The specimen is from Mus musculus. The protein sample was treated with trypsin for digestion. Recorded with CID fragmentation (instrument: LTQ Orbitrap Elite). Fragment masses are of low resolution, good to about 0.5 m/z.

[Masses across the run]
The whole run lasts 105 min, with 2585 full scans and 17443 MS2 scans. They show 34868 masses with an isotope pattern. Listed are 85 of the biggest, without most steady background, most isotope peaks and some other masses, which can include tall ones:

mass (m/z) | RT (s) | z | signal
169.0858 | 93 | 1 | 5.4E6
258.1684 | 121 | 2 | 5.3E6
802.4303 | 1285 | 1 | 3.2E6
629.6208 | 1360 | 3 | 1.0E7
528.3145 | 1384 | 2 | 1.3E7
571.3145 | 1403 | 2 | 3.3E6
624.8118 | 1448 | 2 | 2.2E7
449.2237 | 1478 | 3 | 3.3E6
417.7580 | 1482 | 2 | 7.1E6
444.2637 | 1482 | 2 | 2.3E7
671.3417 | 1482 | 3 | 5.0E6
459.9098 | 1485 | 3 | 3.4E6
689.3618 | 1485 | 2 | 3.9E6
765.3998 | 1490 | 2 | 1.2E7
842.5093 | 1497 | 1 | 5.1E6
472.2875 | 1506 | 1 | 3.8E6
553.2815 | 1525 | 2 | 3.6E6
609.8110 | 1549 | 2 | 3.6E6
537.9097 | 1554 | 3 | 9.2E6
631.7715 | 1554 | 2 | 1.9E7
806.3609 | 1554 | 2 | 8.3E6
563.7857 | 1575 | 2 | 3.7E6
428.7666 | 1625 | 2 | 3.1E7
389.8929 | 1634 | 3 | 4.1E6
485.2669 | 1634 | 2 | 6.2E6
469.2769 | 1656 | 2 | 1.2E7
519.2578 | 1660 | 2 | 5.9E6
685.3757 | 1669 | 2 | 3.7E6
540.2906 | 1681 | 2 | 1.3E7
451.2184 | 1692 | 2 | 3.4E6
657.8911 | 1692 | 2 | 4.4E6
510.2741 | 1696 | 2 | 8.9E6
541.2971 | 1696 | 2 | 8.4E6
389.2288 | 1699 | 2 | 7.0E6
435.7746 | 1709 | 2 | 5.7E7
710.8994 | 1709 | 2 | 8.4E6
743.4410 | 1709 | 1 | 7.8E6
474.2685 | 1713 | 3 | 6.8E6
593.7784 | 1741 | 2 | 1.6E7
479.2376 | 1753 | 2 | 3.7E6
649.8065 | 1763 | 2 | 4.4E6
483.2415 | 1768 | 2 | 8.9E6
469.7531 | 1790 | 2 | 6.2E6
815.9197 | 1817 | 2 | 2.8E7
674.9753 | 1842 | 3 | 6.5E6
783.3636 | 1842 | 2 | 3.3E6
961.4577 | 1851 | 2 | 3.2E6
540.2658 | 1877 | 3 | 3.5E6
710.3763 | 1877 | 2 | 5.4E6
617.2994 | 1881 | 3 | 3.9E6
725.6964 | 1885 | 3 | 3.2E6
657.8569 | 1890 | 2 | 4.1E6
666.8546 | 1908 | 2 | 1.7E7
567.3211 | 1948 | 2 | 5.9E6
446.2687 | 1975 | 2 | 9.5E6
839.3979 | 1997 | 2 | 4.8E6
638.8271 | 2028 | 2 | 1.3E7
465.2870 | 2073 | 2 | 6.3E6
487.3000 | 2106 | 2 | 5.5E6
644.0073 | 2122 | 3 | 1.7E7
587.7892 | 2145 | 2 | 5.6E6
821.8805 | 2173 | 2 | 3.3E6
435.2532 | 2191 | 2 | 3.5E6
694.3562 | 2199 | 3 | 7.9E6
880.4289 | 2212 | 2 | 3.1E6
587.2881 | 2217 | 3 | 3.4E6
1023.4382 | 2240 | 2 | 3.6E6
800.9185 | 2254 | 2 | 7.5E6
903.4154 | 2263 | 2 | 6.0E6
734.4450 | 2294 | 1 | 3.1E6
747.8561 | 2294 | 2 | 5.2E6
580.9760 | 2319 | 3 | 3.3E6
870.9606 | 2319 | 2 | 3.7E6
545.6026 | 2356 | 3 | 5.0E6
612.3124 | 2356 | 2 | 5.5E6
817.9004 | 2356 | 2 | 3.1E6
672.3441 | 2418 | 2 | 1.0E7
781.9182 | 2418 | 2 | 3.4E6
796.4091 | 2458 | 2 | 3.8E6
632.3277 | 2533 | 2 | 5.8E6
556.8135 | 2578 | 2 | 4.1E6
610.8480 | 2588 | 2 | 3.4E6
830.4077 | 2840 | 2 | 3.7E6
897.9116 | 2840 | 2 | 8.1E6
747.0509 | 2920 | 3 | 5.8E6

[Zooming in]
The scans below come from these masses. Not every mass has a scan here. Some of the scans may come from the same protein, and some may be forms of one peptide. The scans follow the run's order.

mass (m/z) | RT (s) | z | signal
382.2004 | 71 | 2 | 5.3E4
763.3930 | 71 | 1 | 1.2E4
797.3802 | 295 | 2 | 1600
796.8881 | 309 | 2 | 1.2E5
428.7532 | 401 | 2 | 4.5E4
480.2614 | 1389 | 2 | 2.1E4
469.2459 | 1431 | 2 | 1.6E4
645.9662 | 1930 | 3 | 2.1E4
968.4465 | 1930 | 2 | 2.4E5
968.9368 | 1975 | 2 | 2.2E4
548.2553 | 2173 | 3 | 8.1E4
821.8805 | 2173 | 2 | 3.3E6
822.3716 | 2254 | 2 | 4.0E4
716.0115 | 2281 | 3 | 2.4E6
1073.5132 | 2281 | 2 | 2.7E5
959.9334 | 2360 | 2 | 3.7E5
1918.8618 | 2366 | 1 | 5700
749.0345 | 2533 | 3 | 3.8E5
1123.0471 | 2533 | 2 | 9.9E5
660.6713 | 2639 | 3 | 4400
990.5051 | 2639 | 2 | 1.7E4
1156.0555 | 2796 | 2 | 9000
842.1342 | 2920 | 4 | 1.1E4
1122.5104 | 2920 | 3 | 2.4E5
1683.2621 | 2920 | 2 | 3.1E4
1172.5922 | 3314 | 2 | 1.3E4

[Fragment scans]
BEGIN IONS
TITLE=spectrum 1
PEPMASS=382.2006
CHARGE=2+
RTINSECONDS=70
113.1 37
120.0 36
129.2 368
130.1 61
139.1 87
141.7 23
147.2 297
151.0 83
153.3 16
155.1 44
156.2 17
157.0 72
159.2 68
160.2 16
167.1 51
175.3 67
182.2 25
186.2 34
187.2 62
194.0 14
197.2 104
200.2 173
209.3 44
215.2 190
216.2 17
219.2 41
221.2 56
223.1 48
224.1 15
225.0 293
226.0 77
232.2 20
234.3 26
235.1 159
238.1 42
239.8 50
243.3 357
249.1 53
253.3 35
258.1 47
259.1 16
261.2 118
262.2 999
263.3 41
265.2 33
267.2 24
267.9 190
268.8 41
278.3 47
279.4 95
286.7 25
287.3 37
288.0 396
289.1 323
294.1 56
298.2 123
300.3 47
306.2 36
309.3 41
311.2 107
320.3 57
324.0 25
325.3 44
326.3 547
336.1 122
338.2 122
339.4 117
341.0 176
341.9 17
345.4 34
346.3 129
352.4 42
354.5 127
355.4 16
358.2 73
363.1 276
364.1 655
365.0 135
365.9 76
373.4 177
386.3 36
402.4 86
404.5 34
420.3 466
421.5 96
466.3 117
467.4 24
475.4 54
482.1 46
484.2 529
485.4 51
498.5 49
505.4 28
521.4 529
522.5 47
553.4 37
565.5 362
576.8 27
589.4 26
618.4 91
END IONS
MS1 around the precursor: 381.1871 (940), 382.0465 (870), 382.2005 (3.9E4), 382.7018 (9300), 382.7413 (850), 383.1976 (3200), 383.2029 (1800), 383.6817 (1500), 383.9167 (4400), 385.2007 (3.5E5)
ID: ELTGTSR, probability 95%
Annotation:
175.3	y1
215.2	a2
225.0	b2-18
243.3	b2
261.2	y5^2+
262.2	y2
326.3	b3-18
346.3	y3-17
363.1	y3
373.4	parent-18^2+
420.3	y4
484.2	b5-18
485.4	b5-18 isotope
521.4	y5
522.5	y5 isotope
589.4	b6

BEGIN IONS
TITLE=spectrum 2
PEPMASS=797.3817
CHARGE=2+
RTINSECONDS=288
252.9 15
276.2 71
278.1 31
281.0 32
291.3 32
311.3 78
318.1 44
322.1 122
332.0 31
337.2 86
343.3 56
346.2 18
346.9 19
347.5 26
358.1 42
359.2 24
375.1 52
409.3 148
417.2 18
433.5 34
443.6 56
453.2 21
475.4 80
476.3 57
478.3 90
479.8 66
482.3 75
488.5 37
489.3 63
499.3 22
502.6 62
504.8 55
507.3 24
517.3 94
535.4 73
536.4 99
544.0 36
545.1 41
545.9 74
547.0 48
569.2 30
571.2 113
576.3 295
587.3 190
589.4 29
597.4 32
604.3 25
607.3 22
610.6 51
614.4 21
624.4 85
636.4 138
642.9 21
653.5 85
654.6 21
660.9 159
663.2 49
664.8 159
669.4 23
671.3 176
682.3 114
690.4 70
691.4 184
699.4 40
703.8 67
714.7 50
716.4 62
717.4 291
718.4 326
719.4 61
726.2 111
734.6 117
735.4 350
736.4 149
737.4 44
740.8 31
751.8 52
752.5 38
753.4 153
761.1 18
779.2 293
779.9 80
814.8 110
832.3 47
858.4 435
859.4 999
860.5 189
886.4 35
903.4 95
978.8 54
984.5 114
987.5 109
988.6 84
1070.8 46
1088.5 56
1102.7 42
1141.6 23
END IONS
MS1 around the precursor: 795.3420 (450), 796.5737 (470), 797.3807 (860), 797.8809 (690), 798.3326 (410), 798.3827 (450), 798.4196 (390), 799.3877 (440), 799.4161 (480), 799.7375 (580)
ID: ISSM(+15.99)ATQPAN(+0.98)TQATR, probability 85%; ISSM(+15.99)ATQPANTQ(+0.98)ATR, probability 5%
The site of the modification is ambiguous.
Annotation, taking the likeliest candidate:
276.2	y2
417.2	b4-18
475.4	y4
478.3	a5
576.3	y5
589.4	b6-18
607.3	b6
691.4	y6
717.4	b7-18
718.4	b7-17
719.4	b7-17 isotope
735.4	b7
736.4	b7 isotope
859.4	y8
860.5	y8 isotope
886.4	b9-17
903.4	b9
987.5	y9
988.6	y9 isotope
1141.6	y11-18

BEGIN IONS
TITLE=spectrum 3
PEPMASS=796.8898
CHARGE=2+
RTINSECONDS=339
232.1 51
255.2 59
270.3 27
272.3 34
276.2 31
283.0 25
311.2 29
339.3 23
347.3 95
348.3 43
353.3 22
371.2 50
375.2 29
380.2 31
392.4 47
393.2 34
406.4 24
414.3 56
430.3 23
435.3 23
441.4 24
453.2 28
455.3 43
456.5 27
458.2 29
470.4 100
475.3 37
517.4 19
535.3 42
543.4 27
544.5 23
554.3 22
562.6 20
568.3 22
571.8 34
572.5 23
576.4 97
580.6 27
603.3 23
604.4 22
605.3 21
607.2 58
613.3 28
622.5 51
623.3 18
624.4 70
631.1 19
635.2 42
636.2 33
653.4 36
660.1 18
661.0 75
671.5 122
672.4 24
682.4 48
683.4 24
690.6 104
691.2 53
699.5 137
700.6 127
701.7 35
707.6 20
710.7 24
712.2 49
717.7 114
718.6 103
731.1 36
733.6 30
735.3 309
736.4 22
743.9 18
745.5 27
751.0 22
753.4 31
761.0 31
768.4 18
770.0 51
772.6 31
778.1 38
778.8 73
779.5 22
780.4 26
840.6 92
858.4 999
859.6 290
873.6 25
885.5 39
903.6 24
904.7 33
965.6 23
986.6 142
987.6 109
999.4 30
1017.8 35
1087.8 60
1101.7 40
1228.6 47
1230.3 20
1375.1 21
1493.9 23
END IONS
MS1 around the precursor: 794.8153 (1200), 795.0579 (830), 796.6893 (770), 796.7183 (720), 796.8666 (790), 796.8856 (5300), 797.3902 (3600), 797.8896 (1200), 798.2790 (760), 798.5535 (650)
Relative to scan 2, this peptide measures about 0.98 Da lighter. Recurring here: that scan's b6, b7, b9, y2, y4 and y5.
ID: ISSM(+15.99)ATQPANTQATR, probability 99%
Annotation:
270.3	b3-18
276.2	y2
347.3	y3
435.3	b4
475.3	y4
576.4	y5
607.2	b6
690.6	y6
717.7	b7-18
735.3	b7
736.4	b7 isotope
840.6	y8-18
858.4	y8
859.6	y8 isotope
885.5	b9-18
903.6	b9
986.6	y9
987.6	y9 isotope
1228.6	b12-18

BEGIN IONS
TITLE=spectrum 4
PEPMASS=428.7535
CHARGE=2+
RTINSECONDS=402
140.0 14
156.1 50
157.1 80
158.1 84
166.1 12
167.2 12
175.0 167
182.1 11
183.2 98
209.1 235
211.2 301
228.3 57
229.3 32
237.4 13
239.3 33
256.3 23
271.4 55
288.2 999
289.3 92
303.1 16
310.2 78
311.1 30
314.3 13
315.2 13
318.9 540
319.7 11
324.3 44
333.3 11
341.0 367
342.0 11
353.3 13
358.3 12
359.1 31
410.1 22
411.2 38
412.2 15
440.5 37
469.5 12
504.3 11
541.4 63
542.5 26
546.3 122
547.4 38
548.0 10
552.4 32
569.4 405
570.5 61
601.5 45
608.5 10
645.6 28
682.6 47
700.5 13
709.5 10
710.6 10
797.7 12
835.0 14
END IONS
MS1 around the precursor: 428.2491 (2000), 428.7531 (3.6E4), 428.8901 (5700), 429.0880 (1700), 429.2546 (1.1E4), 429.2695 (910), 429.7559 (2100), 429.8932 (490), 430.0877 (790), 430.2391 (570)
ID: RVPSELR, probability 99%
Annotation:
157.1	y1-18
158.1	y1-17
175.0	y1
228.3	a2
239.3	b2-17
256.3	b2
271.4	y2-17
288.2	y2
440.5	b4
541.4	a5
552.4	b5-17
569.4	b5
570.5	b5 isotope
601.5	y5

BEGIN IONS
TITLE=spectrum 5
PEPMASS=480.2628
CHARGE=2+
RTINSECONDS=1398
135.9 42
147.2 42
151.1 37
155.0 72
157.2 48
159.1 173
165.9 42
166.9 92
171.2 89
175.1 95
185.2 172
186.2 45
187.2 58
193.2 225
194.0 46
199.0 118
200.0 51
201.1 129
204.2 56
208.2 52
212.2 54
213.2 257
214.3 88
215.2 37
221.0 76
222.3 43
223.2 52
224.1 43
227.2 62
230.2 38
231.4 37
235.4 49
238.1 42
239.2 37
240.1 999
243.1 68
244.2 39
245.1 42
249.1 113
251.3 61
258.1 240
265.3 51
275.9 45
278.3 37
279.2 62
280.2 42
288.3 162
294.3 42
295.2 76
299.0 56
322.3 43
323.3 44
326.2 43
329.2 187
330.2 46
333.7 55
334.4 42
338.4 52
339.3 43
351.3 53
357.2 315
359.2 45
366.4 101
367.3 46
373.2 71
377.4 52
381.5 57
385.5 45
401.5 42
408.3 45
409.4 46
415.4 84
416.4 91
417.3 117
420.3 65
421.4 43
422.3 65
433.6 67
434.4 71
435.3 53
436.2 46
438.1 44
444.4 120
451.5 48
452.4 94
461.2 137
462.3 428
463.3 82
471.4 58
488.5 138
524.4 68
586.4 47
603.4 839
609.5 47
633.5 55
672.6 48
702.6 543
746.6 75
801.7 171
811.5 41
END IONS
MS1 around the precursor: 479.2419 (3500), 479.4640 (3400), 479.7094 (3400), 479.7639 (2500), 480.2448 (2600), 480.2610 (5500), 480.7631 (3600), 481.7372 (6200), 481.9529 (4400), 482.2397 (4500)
ID: ASVVN(+0.98)AELR, probability 99%
Annotation:
157.2	y1-18
159.1	b2
175.1	y1
230.2	a3
240.1	b3-18
258.1	b3
288.3	y2
357.2	b4
417.3	y3
603.4	y5
702.6	y6

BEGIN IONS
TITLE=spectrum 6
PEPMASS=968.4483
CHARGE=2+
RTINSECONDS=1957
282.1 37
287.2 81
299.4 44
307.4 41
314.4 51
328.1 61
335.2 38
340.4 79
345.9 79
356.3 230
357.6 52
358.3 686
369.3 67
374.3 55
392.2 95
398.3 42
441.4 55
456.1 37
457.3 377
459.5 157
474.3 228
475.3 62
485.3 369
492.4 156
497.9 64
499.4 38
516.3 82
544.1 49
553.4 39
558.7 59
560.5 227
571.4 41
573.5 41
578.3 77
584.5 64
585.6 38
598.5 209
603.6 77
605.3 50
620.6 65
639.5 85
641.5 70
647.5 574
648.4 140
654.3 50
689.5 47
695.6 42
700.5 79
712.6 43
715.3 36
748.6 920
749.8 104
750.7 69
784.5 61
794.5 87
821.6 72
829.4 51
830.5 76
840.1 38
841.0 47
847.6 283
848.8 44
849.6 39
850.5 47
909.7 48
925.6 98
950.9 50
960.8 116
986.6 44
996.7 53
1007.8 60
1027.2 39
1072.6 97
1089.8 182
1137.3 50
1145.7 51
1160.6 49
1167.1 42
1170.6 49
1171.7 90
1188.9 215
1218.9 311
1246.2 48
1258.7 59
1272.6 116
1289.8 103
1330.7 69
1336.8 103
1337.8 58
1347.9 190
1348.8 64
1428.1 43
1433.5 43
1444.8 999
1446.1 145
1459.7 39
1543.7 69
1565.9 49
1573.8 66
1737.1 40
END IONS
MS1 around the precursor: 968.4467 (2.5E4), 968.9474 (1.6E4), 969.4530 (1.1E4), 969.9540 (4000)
ID: QM(+15.99)SEPEEELVTSTTPNK, probability 99%
Annotation:
335.2	a3
340.4	y3-18
358.3	y3
441.4	y4-18
459.5	y4
474.3	b4-18
492.4	b4
560.5	y5
571.4	b5-18
647.5	y6
648.4	y6 isotope
700.5	b6-18
748.6	y7
749.8	y7 isotope
829.4	b7-18
830.5	b7-17
847.6	b7 or y8
960.8	y9
1072.6	b9-17
1089.8	y10
1170.6	b10-18
1171.7	b10-17
1188.9	b10
1218.9	y11
1272.6	b11-17
1289.8	b11
1347.9	y12
1444.8	y13

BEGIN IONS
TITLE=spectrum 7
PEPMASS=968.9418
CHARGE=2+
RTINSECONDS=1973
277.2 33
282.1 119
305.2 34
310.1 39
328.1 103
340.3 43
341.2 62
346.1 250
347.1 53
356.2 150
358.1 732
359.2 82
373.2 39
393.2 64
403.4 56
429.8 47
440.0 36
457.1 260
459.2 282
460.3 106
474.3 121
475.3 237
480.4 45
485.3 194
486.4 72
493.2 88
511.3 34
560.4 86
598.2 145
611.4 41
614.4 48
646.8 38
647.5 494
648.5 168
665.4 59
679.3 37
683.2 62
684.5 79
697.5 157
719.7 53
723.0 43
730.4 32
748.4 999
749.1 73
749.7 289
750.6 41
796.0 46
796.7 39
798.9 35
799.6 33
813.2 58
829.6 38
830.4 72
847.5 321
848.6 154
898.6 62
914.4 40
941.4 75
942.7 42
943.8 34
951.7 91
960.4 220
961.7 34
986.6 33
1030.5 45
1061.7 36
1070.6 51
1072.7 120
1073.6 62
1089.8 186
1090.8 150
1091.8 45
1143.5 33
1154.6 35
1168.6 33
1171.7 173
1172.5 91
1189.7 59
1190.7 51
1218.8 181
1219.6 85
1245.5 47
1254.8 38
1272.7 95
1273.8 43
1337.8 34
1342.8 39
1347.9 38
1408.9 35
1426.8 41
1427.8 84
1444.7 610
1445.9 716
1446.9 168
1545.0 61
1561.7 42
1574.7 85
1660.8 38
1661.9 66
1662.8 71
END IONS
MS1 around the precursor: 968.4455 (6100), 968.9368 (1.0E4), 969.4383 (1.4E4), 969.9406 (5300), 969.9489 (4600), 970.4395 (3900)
Compared with scan 6, the neutral mass is about 0.99 Da heavier. Recurring here: scan 6's y3, y4, y5, y6, y7, y10, y11 and y13.
ID: Q(+0.98)M(+15.99)SEPEEELVTSTTPNK, probability 99%
Annotation:
277.2	b2
341.2	y3-17
346.1	b3-18
358.1	y3
359.2	y3 isotope
459.2	y4
460.3	y4 isotope
475.3	b4-18
493.2	b4
560.4	y5
647.5	y6
648.5	y6 isotope
723.0	y13^2+
730.4	y7-18
748.4	y7
829.6	y8-18
847.5	y8
848.6	y8 isotope
1072.7	y10-17 or b9-18
1089.8	y10
1090.8	y10 isotope
1171.7	b10-18
1189.7	b10
1190.7	b10 isotope
1218.8	y11
1219.6	y11 isotope
1272.7	b11-18
1273.8	b11-18 isotope
1426.8	y13-18
1427.8	y13-17
1444.7	y13
1561.7	b14-18
1660.8	y15

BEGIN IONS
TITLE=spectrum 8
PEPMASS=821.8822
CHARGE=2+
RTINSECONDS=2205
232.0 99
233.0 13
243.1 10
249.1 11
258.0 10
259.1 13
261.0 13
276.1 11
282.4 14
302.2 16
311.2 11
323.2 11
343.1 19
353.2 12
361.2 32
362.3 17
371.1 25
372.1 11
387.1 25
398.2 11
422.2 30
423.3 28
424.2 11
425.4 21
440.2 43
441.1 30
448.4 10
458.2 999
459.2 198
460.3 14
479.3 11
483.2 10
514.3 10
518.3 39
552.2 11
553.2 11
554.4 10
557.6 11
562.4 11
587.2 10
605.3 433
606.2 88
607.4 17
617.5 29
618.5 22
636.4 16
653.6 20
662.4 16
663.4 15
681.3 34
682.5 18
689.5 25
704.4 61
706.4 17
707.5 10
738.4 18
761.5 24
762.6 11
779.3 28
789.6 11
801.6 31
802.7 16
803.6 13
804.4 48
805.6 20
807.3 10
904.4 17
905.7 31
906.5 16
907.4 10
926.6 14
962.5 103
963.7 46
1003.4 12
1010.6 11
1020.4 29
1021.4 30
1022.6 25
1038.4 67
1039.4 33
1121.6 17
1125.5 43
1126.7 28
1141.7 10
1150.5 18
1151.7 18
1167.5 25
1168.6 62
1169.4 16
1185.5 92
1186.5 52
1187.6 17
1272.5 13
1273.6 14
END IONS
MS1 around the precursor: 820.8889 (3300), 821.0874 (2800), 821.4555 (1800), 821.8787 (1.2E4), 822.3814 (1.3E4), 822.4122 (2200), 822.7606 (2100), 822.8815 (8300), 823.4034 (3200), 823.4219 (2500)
ID: LEQM(+15.99)YGSNVFPEGR, probability 99%
Annotation:
232.0	y2
361.2	y3
371.1	b3
440.2	y4-18
458.2	y4
459.2	y4 isotope
518.3	b4
605.3	y5
606.2	y5 isotope
681.3	b5
682.5	b5 isotope
704.4	y6
962.5	y9
1020.4	b9-18
1021.4	b9-17
1022.6	b9-17 isotope
1038.4	b9
1039.4	b9 isotope
1125.5	y10
1167.5	b10-18
1185.5	b10
1186.5	b10 isotope

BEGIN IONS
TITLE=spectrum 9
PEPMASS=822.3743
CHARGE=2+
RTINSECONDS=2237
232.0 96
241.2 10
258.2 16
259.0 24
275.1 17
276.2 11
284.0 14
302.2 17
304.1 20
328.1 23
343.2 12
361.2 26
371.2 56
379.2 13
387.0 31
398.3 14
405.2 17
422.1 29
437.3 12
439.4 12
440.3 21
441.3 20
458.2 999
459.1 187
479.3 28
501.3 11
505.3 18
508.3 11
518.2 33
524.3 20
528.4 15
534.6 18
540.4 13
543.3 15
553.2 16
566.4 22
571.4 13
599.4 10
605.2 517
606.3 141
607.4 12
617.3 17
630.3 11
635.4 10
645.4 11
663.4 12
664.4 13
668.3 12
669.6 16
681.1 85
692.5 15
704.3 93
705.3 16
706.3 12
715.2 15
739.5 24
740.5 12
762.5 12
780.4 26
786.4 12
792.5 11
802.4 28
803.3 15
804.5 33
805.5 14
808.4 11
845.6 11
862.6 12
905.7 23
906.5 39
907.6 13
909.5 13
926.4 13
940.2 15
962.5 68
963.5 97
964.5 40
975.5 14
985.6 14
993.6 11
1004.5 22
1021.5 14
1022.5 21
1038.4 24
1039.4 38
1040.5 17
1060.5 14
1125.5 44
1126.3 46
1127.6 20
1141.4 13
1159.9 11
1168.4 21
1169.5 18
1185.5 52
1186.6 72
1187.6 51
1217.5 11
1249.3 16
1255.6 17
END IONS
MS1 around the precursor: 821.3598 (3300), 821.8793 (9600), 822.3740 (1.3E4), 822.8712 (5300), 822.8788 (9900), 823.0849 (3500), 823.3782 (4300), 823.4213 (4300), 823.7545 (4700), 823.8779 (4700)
Against scan 8, this peptide measures about 0.98 Da heavier. Shared peaks include that scan's b3, b4, b5, y2, y3, y4, y5 and y6.
ID: LEQM(+15.99)YGSN(+0.98)VFPEGR, probability 95%
Annotation:
232.0	y2
361.2	y3
371.2	b3
440.3	y4-18
458.2	y4
459.1	y4 isotope
518.2	b4
605.2	y5
606.3	y5 isotope
681.1	b5
704.3	y6
705.3	y6 isotope
906.5	y8
907.6	y8 isotope
963.5	y9
964.5	y9 isotope
1039.4	b9
1040.5	b9 isotope
1126.3	y10
1168.4	b10-18
1186.6	b10
1187.6	b10 isotope

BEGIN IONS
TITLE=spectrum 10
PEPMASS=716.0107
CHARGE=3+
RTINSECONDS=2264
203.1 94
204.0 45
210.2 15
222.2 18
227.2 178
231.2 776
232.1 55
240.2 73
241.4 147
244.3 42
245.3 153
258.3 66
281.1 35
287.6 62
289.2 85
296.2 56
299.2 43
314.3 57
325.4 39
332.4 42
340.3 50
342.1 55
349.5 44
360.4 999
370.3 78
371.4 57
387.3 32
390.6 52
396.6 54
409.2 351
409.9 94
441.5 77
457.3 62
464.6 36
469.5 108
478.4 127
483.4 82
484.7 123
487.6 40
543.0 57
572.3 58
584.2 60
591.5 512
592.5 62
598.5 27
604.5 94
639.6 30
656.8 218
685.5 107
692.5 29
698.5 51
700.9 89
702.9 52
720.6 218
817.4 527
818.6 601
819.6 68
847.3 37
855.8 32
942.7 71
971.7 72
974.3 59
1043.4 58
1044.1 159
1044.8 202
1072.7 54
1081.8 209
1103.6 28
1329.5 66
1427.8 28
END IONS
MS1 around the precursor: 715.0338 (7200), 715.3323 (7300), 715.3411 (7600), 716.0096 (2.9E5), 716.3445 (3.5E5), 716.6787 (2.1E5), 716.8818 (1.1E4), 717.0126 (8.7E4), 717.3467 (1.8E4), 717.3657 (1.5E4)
ID: TEEPFIEKEPEPELESSR, probability 99%
Annotation:
231.2	b2
244.3	y2-18
245.3	y2-17
349.5	y3
360.4	b3
457.3	b4
478.4	y4
591.5	y5
592.5	y5 isotope
604.5	b5
656.8	b11-18^2+
720.6	y6
818.6	a7
1103.6	b9

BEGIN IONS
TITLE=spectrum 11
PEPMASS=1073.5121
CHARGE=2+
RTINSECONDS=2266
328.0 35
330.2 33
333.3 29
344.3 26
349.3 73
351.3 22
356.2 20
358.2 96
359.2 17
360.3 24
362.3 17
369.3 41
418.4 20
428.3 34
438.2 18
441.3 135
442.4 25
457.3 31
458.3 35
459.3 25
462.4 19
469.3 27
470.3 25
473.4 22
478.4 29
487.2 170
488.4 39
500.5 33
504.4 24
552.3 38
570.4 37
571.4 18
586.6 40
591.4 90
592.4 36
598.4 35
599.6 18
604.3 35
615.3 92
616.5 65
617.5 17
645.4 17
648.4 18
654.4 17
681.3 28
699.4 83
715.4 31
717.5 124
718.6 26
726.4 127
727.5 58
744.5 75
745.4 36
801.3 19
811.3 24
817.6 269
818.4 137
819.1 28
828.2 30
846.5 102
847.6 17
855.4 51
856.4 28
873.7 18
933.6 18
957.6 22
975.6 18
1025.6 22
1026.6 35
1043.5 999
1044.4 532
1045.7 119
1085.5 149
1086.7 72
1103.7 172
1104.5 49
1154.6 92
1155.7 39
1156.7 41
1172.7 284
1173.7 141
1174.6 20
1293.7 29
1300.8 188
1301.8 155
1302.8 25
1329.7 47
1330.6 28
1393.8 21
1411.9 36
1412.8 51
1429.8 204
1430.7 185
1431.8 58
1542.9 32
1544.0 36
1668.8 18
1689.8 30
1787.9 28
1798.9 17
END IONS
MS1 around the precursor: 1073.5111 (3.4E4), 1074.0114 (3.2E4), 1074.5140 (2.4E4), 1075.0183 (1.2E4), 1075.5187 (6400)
Same neutral mass as scan 10, at another charge and at about the same time. Recurring here: scan 10's b3, b4, b5, b9, y3, y4 and y5.
ID: TEEPFIEKEPEPELESSR, probability 99%
Annotation:
349.3	y3
360.3	b3
457.3	b4
478.4	y4
591.4	y5
592.4	y5 isotope
604.3	b5
699.4	b6-18
717.5	b6
718.6	b6 isotope
817.6	y7
818.4	y7 isotope
846.5	b7
847.6	b7 isotope
957.6	b8-17
1025.6	y9-18
1026.6	y9-17
1043.5	y9
1044.4	y9 isotope
1085.5	b9-18
1103.7	b9
1104.5	b9 isotope
1154.6	y10-18
1172.7	y10
1173.7	y10 isotope
1300.8	y11
1301.8	y11 isotope
1329.7	b11
1330.6	b11 isotope
1411.9	y12-18
1412.8	y12-17
1429.8	y12
1430.7	y12 isotope
1542.9	y13
1544.0	y13 isotope

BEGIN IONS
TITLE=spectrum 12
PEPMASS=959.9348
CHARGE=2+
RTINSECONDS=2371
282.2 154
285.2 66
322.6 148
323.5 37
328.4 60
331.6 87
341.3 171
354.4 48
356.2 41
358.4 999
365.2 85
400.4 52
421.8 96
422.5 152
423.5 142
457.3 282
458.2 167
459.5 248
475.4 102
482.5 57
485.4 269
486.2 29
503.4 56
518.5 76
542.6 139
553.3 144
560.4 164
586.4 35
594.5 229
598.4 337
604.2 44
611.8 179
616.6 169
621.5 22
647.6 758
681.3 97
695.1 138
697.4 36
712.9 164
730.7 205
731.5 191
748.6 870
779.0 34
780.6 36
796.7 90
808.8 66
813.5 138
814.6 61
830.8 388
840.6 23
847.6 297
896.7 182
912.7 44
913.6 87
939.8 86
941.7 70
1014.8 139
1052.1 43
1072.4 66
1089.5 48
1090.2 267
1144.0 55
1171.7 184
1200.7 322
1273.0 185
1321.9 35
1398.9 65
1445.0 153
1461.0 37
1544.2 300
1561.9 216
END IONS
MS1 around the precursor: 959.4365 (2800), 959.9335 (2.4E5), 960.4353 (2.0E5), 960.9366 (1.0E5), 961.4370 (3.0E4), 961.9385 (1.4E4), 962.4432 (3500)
Compared with scan 6, this peptide measures about 17.03 Da lighter. The peaks in common include scan 6's y3, y4, y5, y6, y7 and y13. Shifted by that mass: that scan's b4 to 475.4, b10 to 1171.7.
ID: (-17.03)-QM(+15.99)SEPEEELVTSTTPNK, probability 99%
Annotation:
328.4	b3-18
358.4	y3
457.3	b4-18
459.5	y4
475.4	b4
560.4	y5
647.6	y6
748.6	y7
813.5	b7-17
814.6	b7-17 isotope
847.6	y8
1171.7	b10
1445.0	y13
1461.0	b13
1561.9	b14

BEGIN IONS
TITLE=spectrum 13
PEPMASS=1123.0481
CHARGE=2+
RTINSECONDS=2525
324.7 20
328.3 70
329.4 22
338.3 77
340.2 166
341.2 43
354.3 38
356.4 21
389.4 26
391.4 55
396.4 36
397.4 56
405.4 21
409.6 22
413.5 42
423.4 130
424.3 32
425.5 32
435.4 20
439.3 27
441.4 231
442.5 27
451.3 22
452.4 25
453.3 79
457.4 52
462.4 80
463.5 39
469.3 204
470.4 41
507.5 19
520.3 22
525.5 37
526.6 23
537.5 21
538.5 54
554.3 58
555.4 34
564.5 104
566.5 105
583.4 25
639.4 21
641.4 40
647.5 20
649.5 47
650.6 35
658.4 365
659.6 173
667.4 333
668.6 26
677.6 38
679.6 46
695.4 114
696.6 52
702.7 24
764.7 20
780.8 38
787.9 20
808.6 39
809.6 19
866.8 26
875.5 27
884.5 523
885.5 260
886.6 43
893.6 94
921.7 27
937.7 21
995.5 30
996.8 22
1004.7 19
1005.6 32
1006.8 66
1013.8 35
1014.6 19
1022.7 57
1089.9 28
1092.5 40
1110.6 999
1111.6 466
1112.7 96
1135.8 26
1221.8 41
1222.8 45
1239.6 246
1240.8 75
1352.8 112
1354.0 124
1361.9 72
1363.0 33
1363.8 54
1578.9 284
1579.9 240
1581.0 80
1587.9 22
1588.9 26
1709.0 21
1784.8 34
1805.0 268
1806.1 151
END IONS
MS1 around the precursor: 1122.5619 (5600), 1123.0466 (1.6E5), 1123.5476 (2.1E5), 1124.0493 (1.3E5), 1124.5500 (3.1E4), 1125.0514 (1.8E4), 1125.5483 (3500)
ID: LPTEPEPELEPEPEPVAESR, probability 99%
Annotation:
391.4	y3
423.4	b4-18
441.4	b4
442.5	b4 isotope
462.4	y4
520.3	b5-18
538.5	b5
639.4	a6
641.4	y6-17
649.5	b6-18
658.4	y6
659.6	y6 isotope
667.4	b6
875.5	b8-18
884.5	y8
885.5	y8 isotope
893.6	b8
995.5	y9-18
1006.8	b9
1110.6	y10
1111.6	y10 isotope
1135.8	b10
1239.6	y11
1240.8	y11 isotope
1352.8	y12
1578.9	y14
1579.9	y14 isotope
1587.9	b14
1588.9	b14 isotope
1805.0	y16
1806.1	y16 isotope

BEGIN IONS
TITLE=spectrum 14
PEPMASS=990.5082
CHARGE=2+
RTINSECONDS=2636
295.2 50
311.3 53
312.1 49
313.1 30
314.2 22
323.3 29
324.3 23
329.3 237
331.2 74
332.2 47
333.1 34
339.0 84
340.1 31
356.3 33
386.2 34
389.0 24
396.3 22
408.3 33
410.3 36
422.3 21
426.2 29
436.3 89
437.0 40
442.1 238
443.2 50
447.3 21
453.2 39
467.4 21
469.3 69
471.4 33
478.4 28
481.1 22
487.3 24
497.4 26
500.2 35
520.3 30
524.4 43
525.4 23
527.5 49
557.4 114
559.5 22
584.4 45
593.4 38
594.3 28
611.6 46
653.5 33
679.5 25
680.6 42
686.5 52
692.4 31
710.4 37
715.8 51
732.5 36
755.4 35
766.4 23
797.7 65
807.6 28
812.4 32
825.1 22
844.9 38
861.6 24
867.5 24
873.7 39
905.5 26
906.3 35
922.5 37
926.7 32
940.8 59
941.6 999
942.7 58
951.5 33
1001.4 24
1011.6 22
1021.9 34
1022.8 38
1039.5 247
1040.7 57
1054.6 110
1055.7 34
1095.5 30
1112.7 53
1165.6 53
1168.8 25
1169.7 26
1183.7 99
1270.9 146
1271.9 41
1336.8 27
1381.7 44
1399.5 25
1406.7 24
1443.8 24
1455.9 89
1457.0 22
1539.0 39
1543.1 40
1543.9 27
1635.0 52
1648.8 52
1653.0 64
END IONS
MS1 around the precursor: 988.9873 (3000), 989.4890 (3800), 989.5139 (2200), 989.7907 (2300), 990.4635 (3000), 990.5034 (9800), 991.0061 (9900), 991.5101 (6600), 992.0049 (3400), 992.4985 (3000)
ID: VPQLSGQSEIPSAEDLPGR, probability 99%
Annotation:
311.3	y3-18
329.3	y3
410.3	a4
442.1	y4
443.2	y4 isotope
497.4	a5
557.4	y5
686.5	y6
692.4	b7-18
710.4	b7
926.7	b9
941.6	y9
942.7	y9 isotope
1039.5	b10
1040.7	b10 isotope
1054.6	y10
1055.7	y10 isotope
1165.6	y11-18
1183.7	y11
1270.9	y12
1271.9	y12 isotope
1406.7	b14-17
1455.9	y14
1457.0	y14 isotope
1539.0	b15
1635.0	b16-17

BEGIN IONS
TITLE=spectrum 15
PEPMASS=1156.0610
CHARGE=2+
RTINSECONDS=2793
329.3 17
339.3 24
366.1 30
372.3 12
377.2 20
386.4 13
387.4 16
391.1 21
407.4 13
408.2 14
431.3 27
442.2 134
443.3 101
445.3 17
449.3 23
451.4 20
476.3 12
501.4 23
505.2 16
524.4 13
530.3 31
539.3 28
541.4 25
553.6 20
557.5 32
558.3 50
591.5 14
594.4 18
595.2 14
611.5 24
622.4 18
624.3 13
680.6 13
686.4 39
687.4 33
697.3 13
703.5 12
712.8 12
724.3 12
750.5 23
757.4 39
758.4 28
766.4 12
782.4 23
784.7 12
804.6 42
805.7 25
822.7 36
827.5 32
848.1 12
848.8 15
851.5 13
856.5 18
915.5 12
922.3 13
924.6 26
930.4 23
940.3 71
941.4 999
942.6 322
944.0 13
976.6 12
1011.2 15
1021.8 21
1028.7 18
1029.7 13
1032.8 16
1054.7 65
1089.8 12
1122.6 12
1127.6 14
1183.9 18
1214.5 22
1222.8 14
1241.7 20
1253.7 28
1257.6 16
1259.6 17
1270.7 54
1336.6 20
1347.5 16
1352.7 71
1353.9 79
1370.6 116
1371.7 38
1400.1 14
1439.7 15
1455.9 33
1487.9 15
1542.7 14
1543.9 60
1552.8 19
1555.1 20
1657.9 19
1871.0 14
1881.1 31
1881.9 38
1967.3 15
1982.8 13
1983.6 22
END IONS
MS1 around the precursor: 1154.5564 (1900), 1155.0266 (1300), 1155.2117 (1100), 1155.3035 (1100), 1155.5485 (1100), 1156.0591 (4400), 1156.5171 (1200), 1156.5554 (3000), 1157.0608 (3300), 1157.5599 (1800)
Compared with scan 14, the neutral mass is about 331.11 Da heavier. The peaks in common include scan 14's y4, y5, y6, y9, y10, y12 and y14. Moved by the same mass: that scan's b10 to 1370.6 (b13 here).
ID: SEDVPQLSGQSEIPSAEDLPGR, probability 99%
Annotation:
431.3	b4
442.2	y4
539.3	y5-18
557.5	y5
686.4	y6
757.4	y7
827.5	y8-17
924.6	y9-17
941.4	y9
942.6	y9 isotope
1054.7	y10
1253.7	y12-17
1270.7	y12
1352.7	b13-18
1370.6	b13
1371.7	b13 isotope
1455.9	y14
1881.1	y18
1881.9	y18 isotope

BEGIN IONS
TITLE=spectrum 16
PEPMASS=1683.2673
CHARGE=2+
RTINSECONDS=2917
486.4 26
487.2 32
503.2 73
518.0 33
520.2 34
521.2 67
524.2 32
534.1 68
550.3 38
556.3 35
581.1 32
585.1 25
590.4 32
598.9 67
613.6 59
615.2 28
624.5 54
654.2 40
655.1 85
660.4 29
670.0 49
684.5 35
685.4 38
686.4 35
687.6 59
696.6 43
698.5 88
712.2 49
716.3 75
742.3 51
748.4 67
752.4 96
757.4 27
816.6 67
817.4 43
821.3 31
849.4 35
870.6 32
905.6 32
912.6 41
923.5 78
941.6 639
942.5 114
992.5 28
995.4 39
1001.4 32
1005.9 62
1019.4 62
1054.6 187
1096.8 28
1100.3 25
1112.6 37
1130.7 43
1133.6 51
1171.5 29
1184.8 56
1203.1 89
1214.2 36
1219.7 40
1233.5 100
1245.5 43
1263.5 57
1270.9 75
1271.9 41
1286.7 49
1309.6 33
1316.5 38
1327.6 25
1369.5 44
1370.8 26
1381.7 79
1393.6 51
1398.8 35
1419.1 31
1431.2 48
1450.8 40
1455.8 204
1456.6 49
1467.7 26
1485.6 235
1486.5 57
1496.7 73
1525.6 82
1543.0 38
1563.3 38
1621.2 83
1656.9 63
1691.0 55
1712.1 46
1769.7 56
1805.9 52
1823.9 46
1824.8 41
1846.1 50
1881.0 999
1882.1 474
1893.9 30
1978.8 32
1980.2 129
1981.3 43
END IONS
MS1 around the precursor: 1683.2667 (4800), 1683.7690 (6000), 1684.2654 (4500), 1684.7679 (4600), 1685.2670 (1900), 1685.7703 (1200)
Compared with scan 15, this peptide measures about 1054.41 Da heavier. The peaks in common include that scan's y6, y7, y9, y10, y14 and y18. Moved by the same mass: that scan's b4 to 1485.6 (b14 here).
ID: TTSTM(+15.99)DVSTDSEDVPQLSGQSEIPSAEDLPGR, probability 90%
Annotation:
520.2	b5-18
686.4	y6
752.4	b7
757.4	y7
941.6	y9
942.5	y9 isotope
1054.6	y10
1112.6	y21^2+
1381.7	y13-17
1398.8	y13
1455.8	y14
1456.6	y14 isotope
1467.7	b14-18
1485.6	b14
1486.5	b14 isotope
1805.9	b17-18
1823.9	b17
1824.8	b17 isotope
1881.0	y18
1882.1	y18 isotope
1893.9	b18-17
1980.2	y19
1981.3	y19 isotope

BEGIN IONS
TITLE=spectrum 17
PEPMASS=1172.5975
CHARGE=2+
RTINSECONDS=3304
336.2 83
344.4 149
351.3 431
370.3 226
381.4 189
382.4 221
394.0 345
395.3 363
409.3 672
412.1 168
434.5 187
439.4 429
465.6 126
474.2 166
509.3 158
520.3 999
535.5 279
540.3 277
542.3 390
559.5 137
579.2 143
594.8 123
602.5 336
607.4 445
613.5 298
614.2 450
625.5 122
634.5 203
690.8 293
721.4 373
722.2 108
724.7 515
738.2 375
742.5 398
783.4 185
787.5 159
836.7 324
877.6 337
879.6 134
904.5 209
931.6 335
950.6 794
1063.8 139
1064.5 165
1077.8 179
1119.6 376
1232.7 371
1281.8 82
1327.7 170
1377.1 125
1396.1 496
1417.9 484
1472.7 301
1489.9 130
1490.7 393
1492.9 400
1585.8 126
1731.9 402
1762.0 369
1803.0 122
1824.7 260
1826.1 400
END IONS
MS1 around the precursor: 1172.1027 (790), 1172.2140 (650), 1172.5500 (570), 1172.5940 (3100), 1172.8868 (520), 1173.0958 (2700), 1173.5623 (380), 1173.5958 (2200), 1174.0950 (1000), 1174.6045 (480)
ID: ISNINAEIQQGLLGGN(+0.98)NSPEFK, probability 45%; ISNINAEIQQGLLGGNN(+0.98)SPEFK, probability 35%
The site of the modification is ambiguous.
Annotation, taking the likeliest candidate:
520.3	y4
542.3	b5
607.4	y5
613.5	b6
721.4	y6
722.2	y6 isotope
742.5	b7
950.6	y9
1063.8	y20-18^2+
1281.8	b12
1489.9	y14
1585.8	y15-17
1731.9	y16
1803.0	y17

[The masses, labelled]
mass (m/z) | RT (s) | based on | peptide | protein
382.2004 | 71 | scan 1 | ELTGTSR | Spesp1
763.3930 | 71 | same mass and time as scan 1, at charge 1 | ELTGTSR | Spesp1
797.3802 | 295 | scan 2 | ISSM(+15.99)ATQPAN(+0.98)TQATR (site uncertain) | Spesp1
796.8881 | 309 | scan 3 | ISSM(+15.99)ATQPANTQATR | Spesp1
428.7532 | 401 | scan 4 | RVPSELR | Spesp1
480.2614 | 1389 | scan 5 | ASVVN(+0.98)AELR | Spesp1
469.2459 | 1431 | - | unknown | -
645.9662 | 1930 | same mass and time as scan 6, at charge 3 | QM(+15.99)SEPEEELVTSTTPNK | Spesp1
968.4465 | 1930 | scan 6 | QM(+15.99)SEPEEELVTSTTPNK | Spesp1
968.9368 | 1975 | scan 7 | Q(+0.98)M(+15.99)SEPEEELVTSTTPNK | Spesp1
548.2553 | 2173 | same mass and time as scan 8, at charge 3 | LEQM(+15.99)YGSNVFPEGR | Spesp1
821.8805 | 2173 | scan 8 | LEQM(+15.99)YGSNVFPEGR | Spesp1
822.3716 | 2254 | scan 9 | LEQM(+15.99)YGSN(+0.98)VFPEGR | Spesp1
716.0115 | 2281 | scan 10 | TEEPFIEKEPEPELESSR | Spesp1
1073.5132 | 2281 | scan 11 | TEEPFIEKEPEPELESSR | Spesp1
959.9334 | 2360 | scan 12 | (-17.03)-QM(+15.99)SEPEEELVTSTTPNK | Spesp1
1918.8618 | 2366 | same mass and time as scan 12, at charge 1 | (-17.03)-QM(+15.99)SEPEEELVTSTTPNK | Spesp1
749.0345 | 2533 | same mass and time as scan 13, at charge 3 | LPTEPEPELEPEPEPVAESR | Spesp1
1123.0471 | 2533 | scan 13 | LPTEPEPELEPEPEPVAESR | Spesp1
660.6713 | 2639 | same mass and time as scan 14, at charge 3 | VPQLSGQSEIPSAEDLPGR | Spesp1
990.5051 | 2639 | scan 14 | VPQLSGQSEIPSAEDLPGR | Spesp1
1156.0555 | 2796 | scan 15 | SEDVPQLSGQSEIPSAEDLPGR | Spesp1
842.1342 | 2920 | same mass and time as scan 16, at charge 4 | TTSTM(+15.99)DVSTDSEDVPQLSGQSEIPSAEDLPGR | Spesp1
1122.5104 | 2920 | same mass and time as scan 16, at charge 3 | TTSTM(+15.99)DVSTDSEDVPQLSGQSEIPSAEDLPGR | Spesp1
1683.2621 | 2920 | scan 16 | TTSTM(+15.99)DVSTDSEDVPQLSGQSEIPSAEDLPGR | Spesp1
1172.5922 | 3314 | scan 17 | ISNINAEIQQGLLGGN(+0.98)NSPEFK (site uncertain) | Spesp1

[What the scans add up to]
- Scans 1, 2, 3, 4, 5, 6, 7, 8, 9, 10, 11, 12, 13, 14, 15, 16 and 17: 12 peptides of Sperm equatorial segment protein 1 (Spesp1, Q9D5A0). These scans cover residues 135-211, 218-249, 263-284, 308-321, 351-357 and 360-368 of its 399 residues.